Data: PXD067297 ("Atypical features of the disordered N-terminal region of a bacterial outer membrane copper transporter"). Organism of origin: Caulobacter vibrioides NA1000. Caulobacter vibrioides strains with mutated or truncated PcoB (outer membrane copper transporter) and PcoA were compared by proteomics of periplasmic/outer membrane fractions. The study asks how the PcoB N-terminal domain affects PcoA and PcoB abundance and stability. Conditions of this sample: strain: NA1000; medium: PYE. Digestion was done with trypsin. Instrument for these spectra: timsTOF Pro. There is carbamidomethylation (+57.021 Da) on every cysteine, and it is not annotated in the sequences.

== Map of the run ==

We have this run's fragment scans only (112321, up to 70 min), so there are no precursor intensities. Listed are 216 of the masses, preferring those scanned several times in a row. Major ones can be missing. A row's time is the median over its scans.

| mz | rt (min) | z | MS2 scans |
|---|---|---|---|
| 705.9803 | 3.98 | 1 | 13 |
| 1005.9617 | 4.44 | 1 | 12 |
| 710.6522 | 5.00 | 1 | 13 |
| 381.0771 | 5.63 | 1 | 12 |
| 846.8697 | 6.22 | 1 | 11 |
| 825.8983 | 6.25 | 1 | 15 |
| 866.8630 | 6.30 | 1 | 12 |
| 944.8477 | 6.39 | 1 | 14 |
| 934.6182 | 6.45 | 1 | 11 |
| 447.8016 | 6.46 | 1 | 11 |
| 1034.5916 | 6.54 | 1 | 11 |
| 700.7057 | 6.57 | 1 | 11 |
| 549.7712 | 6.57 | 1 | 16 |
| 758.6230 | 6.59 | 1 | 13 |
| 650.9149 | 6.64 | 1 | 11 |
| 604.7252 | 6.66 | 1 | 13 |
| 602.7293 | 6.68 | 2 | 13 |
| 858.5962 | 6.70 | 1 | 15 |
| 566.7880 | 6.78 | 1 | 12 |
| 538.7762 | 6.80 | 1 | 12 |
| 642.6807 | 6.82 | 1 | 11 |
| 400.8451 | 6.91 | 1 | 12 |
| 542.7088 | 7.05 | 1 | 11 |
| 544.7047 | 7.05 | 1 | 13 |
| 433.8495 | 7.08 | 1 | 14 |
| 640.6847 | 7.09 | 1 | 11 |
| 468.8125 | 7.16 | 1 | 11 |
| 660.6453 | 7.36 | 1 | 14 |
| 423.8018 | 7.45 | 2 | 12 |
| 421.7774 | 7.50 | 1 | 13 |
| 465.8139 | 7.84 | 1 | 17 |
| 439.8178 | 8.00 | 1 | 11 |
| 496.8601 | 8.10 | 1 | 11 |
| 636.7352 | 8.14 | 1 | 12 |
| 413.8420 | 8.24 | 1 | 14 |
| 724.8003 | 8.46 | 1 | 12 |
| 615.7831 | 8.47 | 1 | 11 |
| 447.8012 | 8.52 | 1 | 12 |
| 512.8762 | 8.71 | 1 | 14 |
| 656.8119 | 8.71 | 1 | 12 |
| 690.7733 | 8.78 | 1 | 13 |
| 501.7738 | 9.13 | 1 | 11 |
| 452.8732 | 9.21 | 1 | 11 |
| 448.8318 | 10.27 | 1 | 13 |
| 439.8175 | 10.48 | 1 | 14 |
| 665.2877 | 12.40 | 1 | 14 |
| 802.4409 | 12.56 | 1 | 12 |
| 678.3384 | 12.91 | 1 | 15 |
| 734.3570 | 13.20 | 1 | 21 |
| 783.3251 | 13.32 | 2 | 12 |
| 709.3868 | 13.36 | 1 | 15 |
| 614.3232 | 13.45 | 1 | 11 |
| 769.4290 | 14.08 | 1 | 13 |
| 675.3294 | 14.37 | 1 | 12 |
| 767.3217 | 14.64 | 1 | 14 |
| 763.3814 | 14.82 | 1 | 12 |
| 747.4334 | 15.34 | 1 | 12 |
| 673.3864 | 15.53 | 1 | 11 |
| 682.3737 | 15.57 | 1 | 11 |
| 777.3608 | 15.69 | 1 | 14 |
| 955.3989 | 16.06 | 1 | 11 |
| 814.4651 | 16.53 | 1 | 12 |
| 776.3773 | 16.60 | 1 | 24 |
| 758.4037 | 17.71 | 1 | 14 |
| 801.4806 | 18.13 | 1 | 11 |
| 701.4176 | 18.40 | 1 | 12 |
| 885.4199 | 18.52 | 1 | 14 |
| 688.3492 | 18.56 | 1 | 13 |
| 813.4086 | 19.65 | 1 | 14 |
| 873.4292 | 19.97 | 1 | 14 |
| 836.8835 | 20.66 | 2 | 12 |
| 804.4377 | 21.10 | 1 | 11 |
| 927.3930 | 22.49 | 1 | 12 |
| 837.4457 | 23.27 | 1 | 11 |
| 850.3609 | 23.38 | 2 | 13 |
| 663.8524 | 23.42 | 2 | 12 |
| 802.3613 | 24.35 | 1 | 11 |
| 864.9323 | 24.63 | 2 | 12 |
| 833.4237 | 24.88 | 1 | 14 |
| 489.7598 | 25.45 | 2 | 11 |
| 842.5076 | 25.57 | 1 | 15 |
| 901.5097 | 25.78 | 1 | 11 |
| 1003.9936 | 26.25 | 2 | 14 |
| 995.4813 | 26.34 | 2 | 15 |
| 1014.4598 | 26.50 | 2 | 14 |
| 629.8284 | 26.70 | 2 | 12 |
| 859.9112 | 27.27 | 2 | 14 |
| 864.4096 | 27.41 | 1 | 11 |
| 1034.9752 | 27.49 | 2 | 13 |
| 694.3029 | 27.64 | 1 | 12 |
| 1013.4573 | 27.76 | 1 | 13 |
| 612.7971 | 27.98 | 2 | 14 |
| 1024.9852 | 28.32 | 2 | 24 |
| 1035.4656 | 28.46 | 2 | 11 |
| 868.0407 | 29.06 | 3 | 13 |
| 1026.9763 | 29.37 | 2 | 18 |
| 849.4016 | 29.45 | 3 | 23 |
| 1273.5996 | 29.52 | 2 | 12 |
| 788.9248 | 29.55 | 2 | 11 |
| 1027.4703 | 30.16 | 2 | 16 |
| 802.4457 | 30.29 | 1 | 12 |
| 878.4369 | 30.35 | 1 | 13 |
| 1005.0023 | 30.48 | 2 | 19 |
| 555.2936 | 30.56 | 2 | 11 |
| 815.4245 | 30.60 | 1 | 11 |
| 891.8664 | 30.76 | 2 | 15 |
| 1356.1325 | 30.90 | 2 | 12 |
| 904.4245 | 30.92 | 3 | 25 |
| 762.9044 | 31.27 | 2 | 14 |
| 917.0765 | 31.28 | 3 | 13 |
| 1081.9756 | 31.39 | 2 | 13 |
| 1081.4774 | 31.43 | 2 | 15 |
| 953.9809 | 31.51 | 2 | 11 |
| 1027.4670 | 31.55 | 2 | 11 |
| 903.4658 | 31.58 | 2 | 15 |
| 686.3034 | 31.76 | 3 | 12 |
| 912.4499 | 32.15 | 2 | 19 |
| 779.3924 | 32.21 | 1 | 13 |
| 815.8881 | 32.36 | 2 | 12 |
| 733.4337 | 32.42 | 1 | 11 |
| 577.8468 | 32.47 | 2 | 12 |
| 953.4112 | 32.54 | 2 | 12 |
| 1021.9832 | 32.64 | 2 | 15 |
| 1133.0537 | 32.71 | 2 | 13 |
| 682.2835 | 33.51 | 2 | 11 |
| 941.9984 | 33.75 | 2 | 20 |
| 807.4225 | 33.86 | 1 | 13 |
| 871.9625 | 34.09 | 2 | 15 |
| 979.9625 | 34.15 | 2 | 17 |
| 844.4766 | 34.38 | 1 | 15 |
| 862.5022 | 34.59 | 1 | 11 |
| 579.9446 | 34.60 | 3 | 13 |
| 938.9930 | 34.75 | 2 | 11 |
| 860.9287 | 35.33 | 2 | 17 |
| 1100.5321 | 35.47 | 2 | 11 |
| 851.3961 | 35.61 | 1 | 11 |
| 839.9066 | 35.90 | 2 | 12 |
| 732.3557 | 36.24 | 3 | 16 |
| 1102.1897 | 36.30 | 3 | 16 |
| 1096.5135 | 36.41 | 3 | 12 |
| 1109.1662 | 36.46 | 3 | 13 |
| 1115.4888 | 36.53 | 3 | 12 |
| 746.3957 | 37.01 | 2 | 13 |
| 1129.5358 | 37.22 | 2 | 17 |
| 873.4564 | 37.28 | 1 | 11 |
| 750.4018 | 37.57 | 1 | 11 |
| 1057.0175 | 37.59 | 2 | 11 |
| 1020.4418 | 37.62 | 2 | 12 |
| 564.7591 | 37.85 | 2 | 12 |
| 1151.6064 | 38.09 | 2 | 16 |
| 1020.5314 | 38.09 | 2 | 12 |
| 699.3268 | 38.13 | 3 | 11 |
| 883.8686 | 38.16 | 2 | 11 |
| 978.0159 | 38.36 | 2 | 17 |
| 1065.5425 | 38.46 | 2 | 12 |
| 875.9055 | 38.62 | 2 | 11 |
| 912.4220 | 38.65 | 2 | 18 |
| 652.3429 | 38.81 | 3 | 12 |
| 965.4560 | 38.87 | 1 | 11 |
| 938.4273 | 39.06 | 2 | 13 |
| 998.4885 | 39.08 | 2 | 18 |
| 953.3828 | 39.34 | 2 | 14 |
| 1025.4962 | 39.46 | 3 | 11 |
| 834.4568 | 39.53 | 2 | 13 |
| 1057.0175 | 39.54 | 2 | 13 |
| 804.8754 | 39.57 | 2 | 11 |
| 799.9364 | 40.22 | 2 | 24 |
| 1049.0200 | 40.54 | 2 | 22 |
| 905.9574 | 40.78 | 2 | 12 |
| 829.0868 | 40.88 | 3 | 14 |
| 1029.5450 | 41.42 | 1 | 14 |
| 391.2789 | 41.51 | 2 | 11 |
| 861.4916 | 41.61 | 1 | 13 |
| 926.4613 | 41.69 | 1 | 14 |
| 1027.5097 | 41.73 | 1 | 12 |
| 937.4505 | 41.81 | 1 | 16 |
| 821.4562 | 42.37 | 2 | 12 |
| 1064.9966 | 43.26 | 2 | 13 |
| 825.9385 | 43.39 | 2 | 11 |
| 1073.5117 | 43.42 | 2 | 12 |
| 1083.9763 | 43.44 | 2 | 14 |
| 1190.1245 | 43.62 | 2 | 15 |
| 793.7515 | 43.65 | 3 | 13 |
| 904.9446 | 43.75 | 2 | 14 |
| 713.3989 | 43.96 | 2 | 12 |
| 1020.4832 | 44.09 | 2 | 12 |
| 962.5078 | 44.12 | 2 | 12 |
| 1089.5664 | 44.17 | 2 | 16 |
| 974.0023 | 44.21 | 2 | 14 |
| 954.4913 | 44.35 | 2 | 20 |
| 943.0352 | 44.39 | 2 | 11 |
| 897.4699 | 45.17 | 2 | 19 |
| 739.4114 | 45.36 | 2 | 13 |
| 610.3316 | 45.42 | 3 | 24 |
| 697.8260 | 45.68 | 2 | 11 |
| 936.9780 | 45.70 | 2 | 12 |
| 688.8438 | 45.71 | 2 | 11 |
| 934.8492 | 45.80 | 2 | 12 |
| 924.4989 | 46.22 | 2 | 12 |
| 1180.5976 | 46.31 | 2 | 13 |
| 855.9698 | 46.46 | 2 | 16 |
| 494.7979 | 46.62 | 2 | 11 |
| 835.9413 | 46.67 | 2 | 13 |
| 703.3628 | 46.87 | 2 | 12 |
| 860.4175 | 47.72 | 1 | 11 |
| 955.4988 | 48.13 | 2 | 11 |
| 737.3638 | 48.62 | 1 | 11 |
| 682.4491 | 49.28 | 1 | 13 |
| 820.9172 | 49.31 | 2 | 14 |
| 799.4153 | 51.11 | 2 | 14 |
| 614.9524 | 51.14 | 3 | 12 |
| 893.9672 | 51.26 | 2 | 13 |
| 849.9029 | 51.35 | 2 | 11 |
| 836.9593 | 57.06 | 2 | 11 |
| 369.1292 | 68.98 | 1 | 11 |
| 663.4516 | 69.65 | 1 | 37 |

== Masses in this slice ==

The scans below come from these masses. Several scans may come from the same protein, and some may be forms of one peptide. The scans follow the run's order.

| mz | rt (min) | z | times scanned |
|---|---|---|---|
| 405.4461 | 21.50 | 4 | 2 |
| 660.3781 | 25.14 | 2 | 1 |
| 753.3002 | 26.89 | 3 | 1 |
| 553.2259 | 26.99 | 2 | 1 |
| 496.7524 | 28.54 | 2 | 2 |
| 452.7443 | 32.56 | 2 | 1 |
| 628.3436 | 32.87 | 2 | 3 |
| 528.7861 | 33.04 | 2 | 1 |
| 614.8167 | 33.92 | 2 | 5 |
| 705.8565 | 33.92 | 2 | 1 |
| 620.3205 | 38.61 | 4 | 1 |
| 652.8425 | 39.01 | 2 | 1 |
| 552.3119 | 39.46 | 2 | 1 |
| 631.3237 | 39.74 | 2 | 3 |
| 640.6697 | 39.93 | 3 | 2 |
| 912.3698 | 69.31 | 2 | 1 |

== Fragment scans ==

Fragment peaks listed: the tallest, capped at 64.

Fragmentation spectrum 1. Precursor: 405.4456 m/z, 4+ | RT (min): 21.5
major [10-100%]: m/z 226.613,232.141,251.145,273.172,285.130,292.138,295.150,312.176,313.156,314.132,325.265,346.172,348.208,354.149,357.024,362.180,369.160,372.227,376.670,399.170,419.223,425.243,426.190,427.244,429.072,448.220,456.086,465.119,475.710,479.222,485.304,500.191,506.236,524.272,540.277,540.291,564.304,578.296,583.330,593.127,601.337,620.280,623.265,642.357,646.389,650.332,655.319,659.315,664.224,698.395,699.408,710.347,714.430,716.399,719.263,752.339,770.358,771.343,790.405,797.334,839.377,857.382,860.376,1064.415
Best candidate: none found

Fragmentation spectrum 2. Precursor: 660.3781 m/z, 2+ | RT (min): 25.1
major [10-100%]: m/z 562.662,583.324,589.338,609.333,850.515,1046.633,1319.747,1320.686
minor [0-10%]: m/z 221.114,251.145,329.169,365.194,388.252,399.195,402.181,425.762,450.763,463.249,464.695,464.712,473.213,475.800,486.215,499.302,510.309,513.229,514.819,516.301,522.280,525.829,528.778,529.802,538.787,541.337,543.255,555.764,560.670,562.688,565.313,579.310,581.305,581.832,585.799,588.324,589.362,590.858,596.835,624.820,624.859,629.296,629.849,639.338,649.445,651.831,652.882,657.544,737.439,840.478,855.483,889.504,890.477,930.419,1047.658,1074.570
Best candidate: AAMPVLKPLHDK
Conf.: confident, 99%
Lower-ranked matches: nothing close
Source protein: Aspartate-semialdehyde dehydrogenase (asd, A0A0H3CDS9)
Peaks accounted for: 1046.633 is y9, 1319.747 is parent, 589.338 is y10^2, 609.333 is y5, 583.324 is b6, 850.515 is y7, 737.439 is y6, 399.195 is y3, 565.313 is b6-18, 514.819 is y9-18^2, 624.859 is y11^2, 425.762 is y7^2

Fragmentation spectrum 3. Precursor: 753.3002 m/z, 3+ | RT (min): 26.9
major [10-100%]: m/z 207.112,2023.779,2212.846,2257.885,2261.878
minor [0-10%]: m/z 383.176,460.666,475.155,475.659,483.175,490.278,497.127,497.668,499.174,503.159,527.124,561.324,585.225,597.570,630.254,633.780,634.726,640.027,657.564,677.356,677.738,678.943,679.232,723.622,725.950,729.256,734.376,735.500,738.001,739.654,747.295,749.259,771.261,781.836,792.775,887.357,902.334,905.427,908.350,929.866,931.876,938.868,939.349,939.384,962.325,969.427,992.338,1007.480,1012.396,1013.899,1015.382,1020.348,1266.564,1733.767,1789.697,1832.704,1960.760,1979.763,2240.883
Best candidate: no peptide assigned

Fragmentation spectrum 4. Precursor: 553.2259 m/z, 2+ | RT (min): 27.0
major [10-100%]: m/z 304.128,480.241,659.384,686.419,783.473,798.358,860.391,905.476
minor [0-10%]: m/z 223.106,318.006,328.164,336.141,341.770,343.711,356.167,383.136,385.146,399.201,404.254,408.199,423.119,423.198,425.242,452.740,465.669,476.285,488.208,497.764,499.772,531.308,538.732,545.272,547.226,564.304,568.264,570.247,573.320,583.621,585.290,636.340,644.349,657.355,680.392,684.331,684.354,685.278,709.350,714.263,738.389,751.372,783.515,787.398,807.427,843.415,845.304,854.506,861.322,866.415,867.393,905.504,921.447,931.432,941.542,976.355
Best candidate: LMMHGLDCE
Conf.: leaning, 65%
Lower-ranked matches: nothing close
Source protein: Uncharacterized protein (CCNA_00906, A0A0H3C6S5), if the peptide is right
Peaks accounted for: 798.358 is b7, 570.247 is b5, 861.322 is y7, 423.119 is y3

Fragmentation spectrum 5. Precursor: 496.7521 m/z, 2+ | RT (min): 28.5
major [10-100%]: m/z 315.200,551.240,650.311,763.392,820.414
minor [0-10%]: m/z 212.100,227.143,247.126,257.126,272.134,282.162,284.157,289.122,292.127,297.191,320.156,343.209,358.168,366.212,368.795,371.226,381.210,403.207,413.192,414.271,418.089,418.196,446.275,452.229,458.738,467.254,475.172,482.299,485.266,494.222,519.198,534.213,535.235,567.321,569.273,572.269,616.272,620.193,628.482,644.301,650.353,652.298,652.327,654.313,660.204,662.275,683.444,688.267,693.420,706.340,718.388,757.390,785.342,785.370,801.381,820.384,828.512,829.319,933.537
Best candidate: ATGLVGGMMR
Conf.: confident, 99%
Lower-ranked matches: nothing close
Source protein: Aspartate-semialdehyde dehydrogenase (asd, A0A0H3CDS9)
Peaks accounted for: 551.240 is y5, 650.311 is y6, 820.414 is y8, 763.392 is y7, 494.222 is y4, 534.213 is y5-17, 452.229 is y9-18^2, 212.100 is b3-18, 371.226 is int. TGLV

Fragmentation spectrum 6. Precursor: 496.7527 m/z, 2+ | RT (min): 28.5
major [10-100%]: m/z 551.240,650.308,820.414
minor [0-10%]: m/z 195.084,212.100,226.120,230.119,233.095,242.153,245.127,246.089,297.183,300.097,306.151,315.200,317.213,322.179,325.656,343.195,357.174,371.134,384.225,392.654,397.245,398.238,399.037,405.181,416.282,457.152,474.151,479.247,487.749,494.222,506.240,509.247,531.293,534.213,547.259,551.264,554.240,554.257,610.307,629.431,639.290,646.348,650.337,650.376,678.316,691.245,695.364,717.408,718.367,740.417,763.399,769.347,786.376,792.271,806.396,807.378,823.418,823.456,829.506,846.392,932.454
The same precursor as scan 5 and at about the same time. Recurring here: that scan's y4, y5, y6, y7 and y8.
Best candidate: ATGLVGGMMR
Conf.: confident, 99%
Lower-ranked matches: nothing close
Source protein: Aspartate-semialdehyde dehydrogenase (asd, A0A0H3CDS9)
Peaks accounted for: 551.240 is y5, 650.308 is y6, 820.414 is y8, 343.195 is b4, 494.222 is y4, 315.200 is a4, 212.100 is b3-18, 325.656 is y6^2, 487.749 is parent-18^2, 763.399 is y7, 246.089 is int. GGM, 534.213 is y5-17

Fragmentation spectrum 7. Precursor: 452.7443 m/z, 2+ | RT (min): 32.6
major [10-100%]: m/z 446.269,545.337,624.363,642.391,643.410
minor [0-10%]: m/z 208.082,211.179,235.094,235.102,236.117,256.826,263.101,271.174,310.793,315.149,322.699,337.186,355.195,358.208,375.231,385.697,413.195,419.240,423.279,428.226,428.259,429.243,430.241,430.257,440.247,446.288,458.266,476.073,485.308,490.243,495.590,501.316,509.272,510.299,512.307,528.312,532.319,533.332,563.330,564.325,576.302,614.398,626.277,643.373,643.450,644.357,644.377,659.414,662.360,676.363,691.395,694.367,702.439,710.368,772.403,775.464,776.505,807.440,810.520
Best candidate: DFPVASLR
Conf.: confident, 99%
Lower-ranked matches: nothing close
Source protein: Aspartate-semialdehyde dehydrogenase (asd, A0A0H3CDS9)
Peaks accounted for: 642.391 is y6, 446.269 is y4, 545.337 is y5, 375.231 is y3, 358.208 is y3-17, 355.195 is int. PVAS, 429.243 is y4-17, 263.101 is b2, 428.259 is y4-18, 528.312 is y5-17, 271.174 is y2-17

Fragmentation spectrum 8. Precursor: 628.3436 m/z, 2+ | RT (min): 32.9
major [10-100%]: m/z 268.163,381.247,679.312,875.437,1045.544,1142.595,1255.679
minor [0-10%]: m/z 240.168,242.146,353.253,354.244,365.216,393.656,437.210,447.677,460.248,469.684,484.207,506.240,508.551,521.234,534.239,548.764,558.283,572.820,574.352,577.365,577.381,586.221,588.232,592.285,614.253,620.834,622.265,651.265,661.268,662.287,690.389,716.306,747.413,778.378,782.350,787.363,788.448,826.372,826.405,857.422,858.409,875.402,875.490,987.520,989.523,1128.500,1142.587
Best candidate: IPGLPVSGTCVR
Conf.: confident, 99%
Lower-ranked matches: nothing close
Source protein: Aspartate-semialdehyde dehydrogenase (asd, A0A0H3CDS9)
Peaks accounted for: 1255.679 is parent, 875.437 is y8, 1142.595 is y11, 381.247 is b4, 268.163 is b3, 679.312 is y6, 1045.544 is y10, 353.253 is a4, 592.285 is y5, 240.168 is a3, 577.365 is b6, 778.378 is y7, 365.216 is int. PGLP, 662.287 is y6-17, 857.422 is y8-18, 858.409 is y8-17

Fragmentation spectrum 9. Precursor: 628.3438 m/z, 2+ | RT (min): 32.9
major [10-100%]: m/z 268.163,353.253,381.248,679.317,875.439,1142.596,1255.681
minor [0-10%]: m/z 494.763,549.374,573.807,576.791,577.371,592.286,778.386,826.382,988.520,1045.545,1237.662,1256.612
The same precursor as scan 8 and at about the same time. Recurring here: that scan's b4, b6, y5, y6, y7, y8, y10 and y11.
Best candidate: IPGLPVSGTCVR
Conf.: confident, 99%
Lower-ranked matches: nothing close
Source protein: Aspartate-semialdehyde dehydrogenase (asd, A0A0H3CDS9)
Peaks accounted for: 1255.681 is parent, 875.439 is y8, 1142.596 is y11, 353.253 is a4, 381.248 is b4, 679.317 is y6, 268.163 is b3, 778.386 is y7, 1045.545 is y10, 592.286 is y5, 988.520 is y9, 494.763 is y9^2, 577.371 is b6, 549.374 is a6

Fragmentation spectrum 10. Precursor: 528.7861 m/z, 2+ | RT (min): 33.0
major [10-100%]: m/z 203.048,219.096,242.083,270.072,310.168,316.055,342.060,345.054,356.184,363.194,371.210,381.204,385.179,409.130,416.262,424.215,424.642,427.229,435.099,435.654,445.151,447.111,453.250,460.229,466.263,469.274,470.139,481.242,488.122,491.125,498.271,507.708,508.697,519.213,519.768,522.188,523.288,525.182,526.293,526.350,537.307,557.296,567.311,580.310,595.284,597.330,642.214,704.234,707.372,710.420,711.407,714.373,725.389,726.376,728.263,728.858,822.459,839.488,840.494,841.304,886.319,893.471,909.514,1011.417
Best candidate: GAALNAVQIAE
Conf.: confident, 99%
Lower-ranked matches: nothing close
Source protein: Aspartate-semialdehyde dehydrogenase (asd, A0A0H3CDS9)
Peaks accounted for: 498.271 is b6, 725.389 is b8, 580.310 is b7-17, 707.372 is b8-18, 460.229 is y4, 219.096 is y2, 726.376 is y7-18, 597.330 is b7, 481.242 is b6-17, 427.229 is b5, 909.514 is b10

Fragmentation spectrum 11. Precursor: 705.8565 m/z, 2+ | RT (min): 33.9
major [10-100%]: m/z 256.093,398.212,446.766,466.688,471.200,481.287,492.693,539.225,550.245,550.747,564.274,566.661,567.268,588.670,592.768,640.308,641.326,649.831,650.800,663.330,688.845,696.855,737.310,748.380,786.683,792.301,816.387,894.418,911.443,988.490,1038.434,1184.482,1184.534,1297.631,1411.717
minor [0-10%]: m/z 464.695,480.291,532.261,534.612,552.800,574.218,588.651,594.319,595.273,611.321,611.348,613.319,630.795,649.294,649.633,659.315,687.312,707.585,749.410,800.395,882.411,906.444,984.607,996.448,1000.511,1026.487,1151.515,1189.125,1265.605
Best candidate: ILGTDYHMSFVK
Conf.: confident, 99%
Lower-ranked matches: nothing close
Source protein: Uncharacterized protein (CCNA_00906, A0A0H3C6S5)
Peaks accounted for: 592.768 is y10^2, 1184.534 is y10, 1297.631 is y11, 748.380 is y6, 696.855 is parent-18^2, 911.443 is y7, 564.274 is y9^2, 640.308 is y11-18^2, 894.418 is y7-17, 663.330 is b6, 1026.487 is y8, 611.321 is y5, 480.291 is y4, 800.395 is b7

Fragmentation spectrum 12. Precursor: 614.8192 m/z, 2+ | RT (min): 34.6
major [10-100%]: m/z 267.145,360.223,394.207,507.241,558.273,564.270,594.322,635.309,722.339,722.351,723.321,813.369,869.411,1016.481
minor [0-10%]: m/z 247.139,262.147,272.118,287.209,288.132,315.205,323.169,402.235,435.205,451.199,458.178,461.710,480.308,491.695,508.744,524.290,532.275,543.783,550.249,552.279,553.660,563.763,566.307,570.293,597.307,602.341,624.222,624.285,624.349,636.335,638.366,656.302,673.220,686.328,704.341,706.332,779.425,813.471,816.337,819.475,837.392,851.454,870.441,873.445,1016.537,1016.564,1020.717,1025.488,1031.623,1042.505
Best candidate: IVFFSAGGSTSR
Conf.: confident, 99%
Lower-ranked matches: nothing close
Source protein: Aspartate-semialdehyde dehydrogenase (asd, A0A0H3CDS9)
Peaks accounted for: 1016.481 is y10, 869.411 is y9, 722.339 is y8, 635.309 is y7, 507.241 is y5, 564.270 is y6, 360.223 is b3, 594.322 is b5, 558.273 is y11^2, 394.207 is int. VFF, 508.744 is y10^2, 435.205 is y9^2, 704.341 is y8-18, 262.147 is y2

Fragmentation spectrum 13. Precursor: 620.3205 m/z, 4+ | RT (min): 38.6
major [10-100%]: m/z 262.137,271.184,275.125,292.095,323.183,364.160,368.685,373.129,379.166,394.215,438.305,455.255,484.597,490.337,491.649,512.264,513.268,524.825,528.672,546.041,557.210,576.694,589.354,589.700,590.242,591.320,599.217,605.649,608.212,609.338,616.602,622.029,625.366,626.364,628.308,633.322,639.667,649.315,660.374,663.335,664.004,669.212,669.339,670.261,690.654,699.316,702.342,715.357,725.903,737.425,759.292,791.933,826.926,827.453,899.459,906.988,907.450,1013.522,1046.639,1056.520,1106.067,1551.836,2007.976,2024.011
Compared with scan 2, the neutral mass is about 1158.51 Da heavier. The peaks in common include that scan's y5, y6 and y9.
Best candidate: GIVANPNCTTMAAMPVLKPLHDK
Conf.: fairly confident, 90%
Lower-ranked matches: nothing close
Source protein: Aspartate-semialdehyde dehydrogenase (asd, A0A0H3CDS9)
Peaks accounted for: 1046.639 is y9, 2024.011 is y18, 1551.836 is y14, 725.903 is y13^2, 609.338 is y5, 660.374 is y12^2, 737.425 is y6, 455.255 is b5, 262.137 is y2, 438.305 is int. PVLK, 591.320 is y5-18

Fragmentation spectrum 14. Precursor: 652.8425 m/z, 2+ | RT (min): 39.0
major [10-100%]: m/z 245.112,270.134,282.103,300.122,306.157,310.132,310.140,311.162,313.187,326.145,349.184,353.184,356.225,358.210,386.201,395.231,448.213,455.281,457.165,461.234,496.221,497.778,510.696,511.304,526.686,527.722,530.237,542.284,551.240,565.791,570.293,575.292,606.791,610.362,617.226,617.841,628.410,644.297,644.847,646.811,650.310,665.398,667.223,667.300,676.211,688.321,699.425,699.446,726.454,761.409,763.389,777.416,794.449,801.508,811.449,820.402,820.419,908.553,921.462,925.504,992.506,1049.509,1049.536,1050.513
Relative to scan 6, the neutral mass is about 312.18 Da heavier. Shared peaks include scan 6's y5, y6, y7 and y8.
Best candidate: GVVGATGLVGGMMR
Conf.: confident, 99%
Lower-ranked matches: nothing close
Source protein: Aspartate-semialdehyde dehydrogenase (asd, A0A0H3CDS9)
Peaks accounted for: 551.240 is y5, 650.310 is y6, 565.791 is y12-18^2, 820.419 is y8, 992.506 is y10, 763.389 is y7, 306.157 is y2, 1049.536 is y11, 313.187 is b4, 461.234 is y9^2, 921.462 is y9, 542.284 is b7

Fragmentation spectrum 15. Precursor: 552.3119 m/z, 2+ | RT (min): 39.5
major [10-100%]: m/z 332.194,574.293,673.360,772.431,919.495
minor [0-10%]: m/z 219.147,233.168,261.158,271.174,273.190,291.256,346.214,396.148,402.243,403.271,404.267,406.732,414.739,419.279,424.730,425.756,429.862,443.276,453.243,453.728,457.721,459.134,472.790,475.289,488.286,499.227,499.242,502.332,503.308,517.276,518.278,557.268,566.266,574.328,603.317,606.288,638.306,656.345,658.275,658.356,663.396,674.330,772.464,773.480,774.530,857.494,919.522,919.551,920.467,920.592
Best candidate: ALFVVGDNLR
Conf.: confident, 99%
Lower-ranked matches: nothing close
Source protein: Aspartate-semialdehyde dehydrogenase (asd, A0A0H3CDS9)
Peaks accounted for: 673.360 is y6, 574.293 is y5, 772.431 is y7, 919.495 is y8, 332.194 is b3, 402.243 is y3, 346.214 is int. FVV, 656.345 is y6-17, 557.268 is y5-17, 271.174 is y2-17, 517.276 is y4, 261.158 is int. LF

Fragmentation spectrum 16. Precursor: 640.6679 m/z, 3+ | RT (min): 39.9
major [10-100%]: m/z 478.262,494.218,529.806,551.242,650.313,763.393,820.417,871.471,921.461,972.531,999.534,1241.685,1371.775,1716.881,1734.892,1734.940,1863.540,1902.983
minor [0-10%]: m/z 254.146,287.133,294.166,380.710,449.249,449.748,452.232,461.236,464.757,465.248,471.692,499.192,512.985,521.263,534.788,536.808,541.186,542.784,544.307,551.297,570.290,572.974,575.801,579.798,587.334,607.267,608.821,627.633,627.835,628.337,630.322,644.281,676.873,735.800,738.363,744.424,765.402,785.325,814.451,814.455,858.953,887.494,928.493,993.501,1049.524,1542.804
Against scan 14, this peptide measures about 615.31 Da heavier. Recurring here: that scan's y5, y6, y7, y8, y9, y9^2 and y11. Moved by the same mass: that scan's b4 to 928.493 (b10 here).
Best candidate: ANPPHVGVVGATGLVGGMMR
Conf.: fairly confident, 90%
Lower-ranked matches: nothing close
Source protein: Aspartate-semialdehyde dehydrogenase (asd, A0A0H3CDS9)
Peaks accounted for: 551.242 is y5, 650.313 is y6, 820.417 is y8, 871.471 is b9, 999.534 is b11, 494.218 is y4, 1734.892 is y18, 921.461 is y9, 1716.881 is y18-18, 763.393 is y7, 928.493 is b10, 461.236 is y9^2, 570.290 is b13-18^2, 858.953 is y18-18^2, 676.873 is b15-17^2, 287.133 is int. GATG, 464.757 is b10^2, 1049.524 is y11, 452.232 is y9-18^2

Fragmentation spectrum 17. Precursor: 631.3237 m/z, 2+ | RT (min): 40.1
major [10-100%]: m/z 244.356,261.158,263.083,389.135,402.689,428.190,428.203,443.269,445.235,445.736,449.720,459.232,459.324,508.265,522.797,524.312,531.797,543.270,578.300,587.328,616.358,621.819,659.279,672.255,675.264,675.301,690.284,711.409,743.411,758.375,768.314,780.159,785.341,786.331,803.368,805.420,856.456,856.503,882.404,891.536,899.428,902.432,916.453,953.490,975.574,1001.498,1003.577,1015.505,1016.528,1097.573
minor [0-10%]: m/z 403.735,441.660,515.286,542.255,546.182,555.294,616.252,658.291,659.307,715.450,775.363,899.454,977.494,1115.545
Best candidate: IDFNGQQIVVE
Conf.: tentative, 60%
Lower-ranked matches: nothing close
Source protein: Aspartate-semialdehyde dehydrogenase (asd, A0A0H3CDS9), if the peptide is right
Peaks accounted for: 803.368 is b7, 916.453 is b8, 899.428 is b8-17, 786.331 is b7-17, 675.301 is b6, 1015.505 is b9, 428.190 is int. NGQQ, 1097.573 is b10-17, 658.291 is b6-17

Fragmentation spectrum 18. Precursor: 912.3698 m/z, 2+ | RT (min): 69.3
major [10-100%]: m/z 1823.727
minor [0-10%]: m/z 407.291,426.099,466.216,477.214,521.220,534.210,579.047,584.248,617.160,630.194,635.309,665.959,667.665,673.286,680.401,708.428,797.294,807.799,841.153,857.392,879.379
Best candidate: no peptide assigned

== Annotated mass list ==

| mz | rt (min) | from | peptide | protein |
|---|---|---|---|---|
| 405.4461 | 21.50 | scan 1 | unlabelled | - |
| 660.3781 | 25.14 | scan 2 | AAMPVLKPLHDK | asd |
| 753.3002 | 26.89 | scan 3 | unlabelled | - |
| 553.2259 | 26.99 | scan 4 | LMMHGLDCE (uncertain) | Uncharacterized protein (A0A0H3C6S5), if the peptide is right |
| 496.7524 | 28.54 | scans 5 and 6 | ATGLVGGMMR | asd |
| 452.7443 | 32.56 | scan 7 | DFPVASLR | asd |
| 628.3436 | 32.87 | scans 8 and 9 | IPGLPVSGTCVR | asd |
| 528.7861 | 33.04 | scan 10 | GAALNAVQIAE | asd |
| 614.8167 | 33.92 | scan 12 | IVFFSAGGSTSR | asd |
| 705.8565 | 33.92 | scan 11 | ILGTDYHMSFVK | Uncharacterized protein (A0A0H3C6S5) |
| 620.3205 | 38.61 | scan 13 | GIVANPNCTTMAAMPVLKPLHDK | asd |
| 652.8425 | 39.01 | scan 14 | GVVGATGLVGGMMR | asd |
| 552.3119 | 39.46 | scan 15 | ALFVVGDNLR | asd |
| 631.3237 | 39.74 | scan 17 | IDFNGQQIVVE (uncertain) | asd, if the peptide is right |
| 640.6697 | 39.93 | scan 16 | ANPPHVGVVGATGLVGGMMR | asd |
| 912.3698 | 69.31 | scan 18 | unlabelled | - |

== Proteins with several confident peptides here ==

- Scans 2, 5, 6, 7, 8, 9, 10, 12, 13, 14, 15 and 16: 10 peptides of Aspartate-semialdehyde dehydrogenase (asd, A0A0H3CDS9). These scans cover residues 8-27, 34-41, 75-86, 130-152, 244-255, 322-331 and 333-343 of its 348 residues. Scan 17 may belong here too.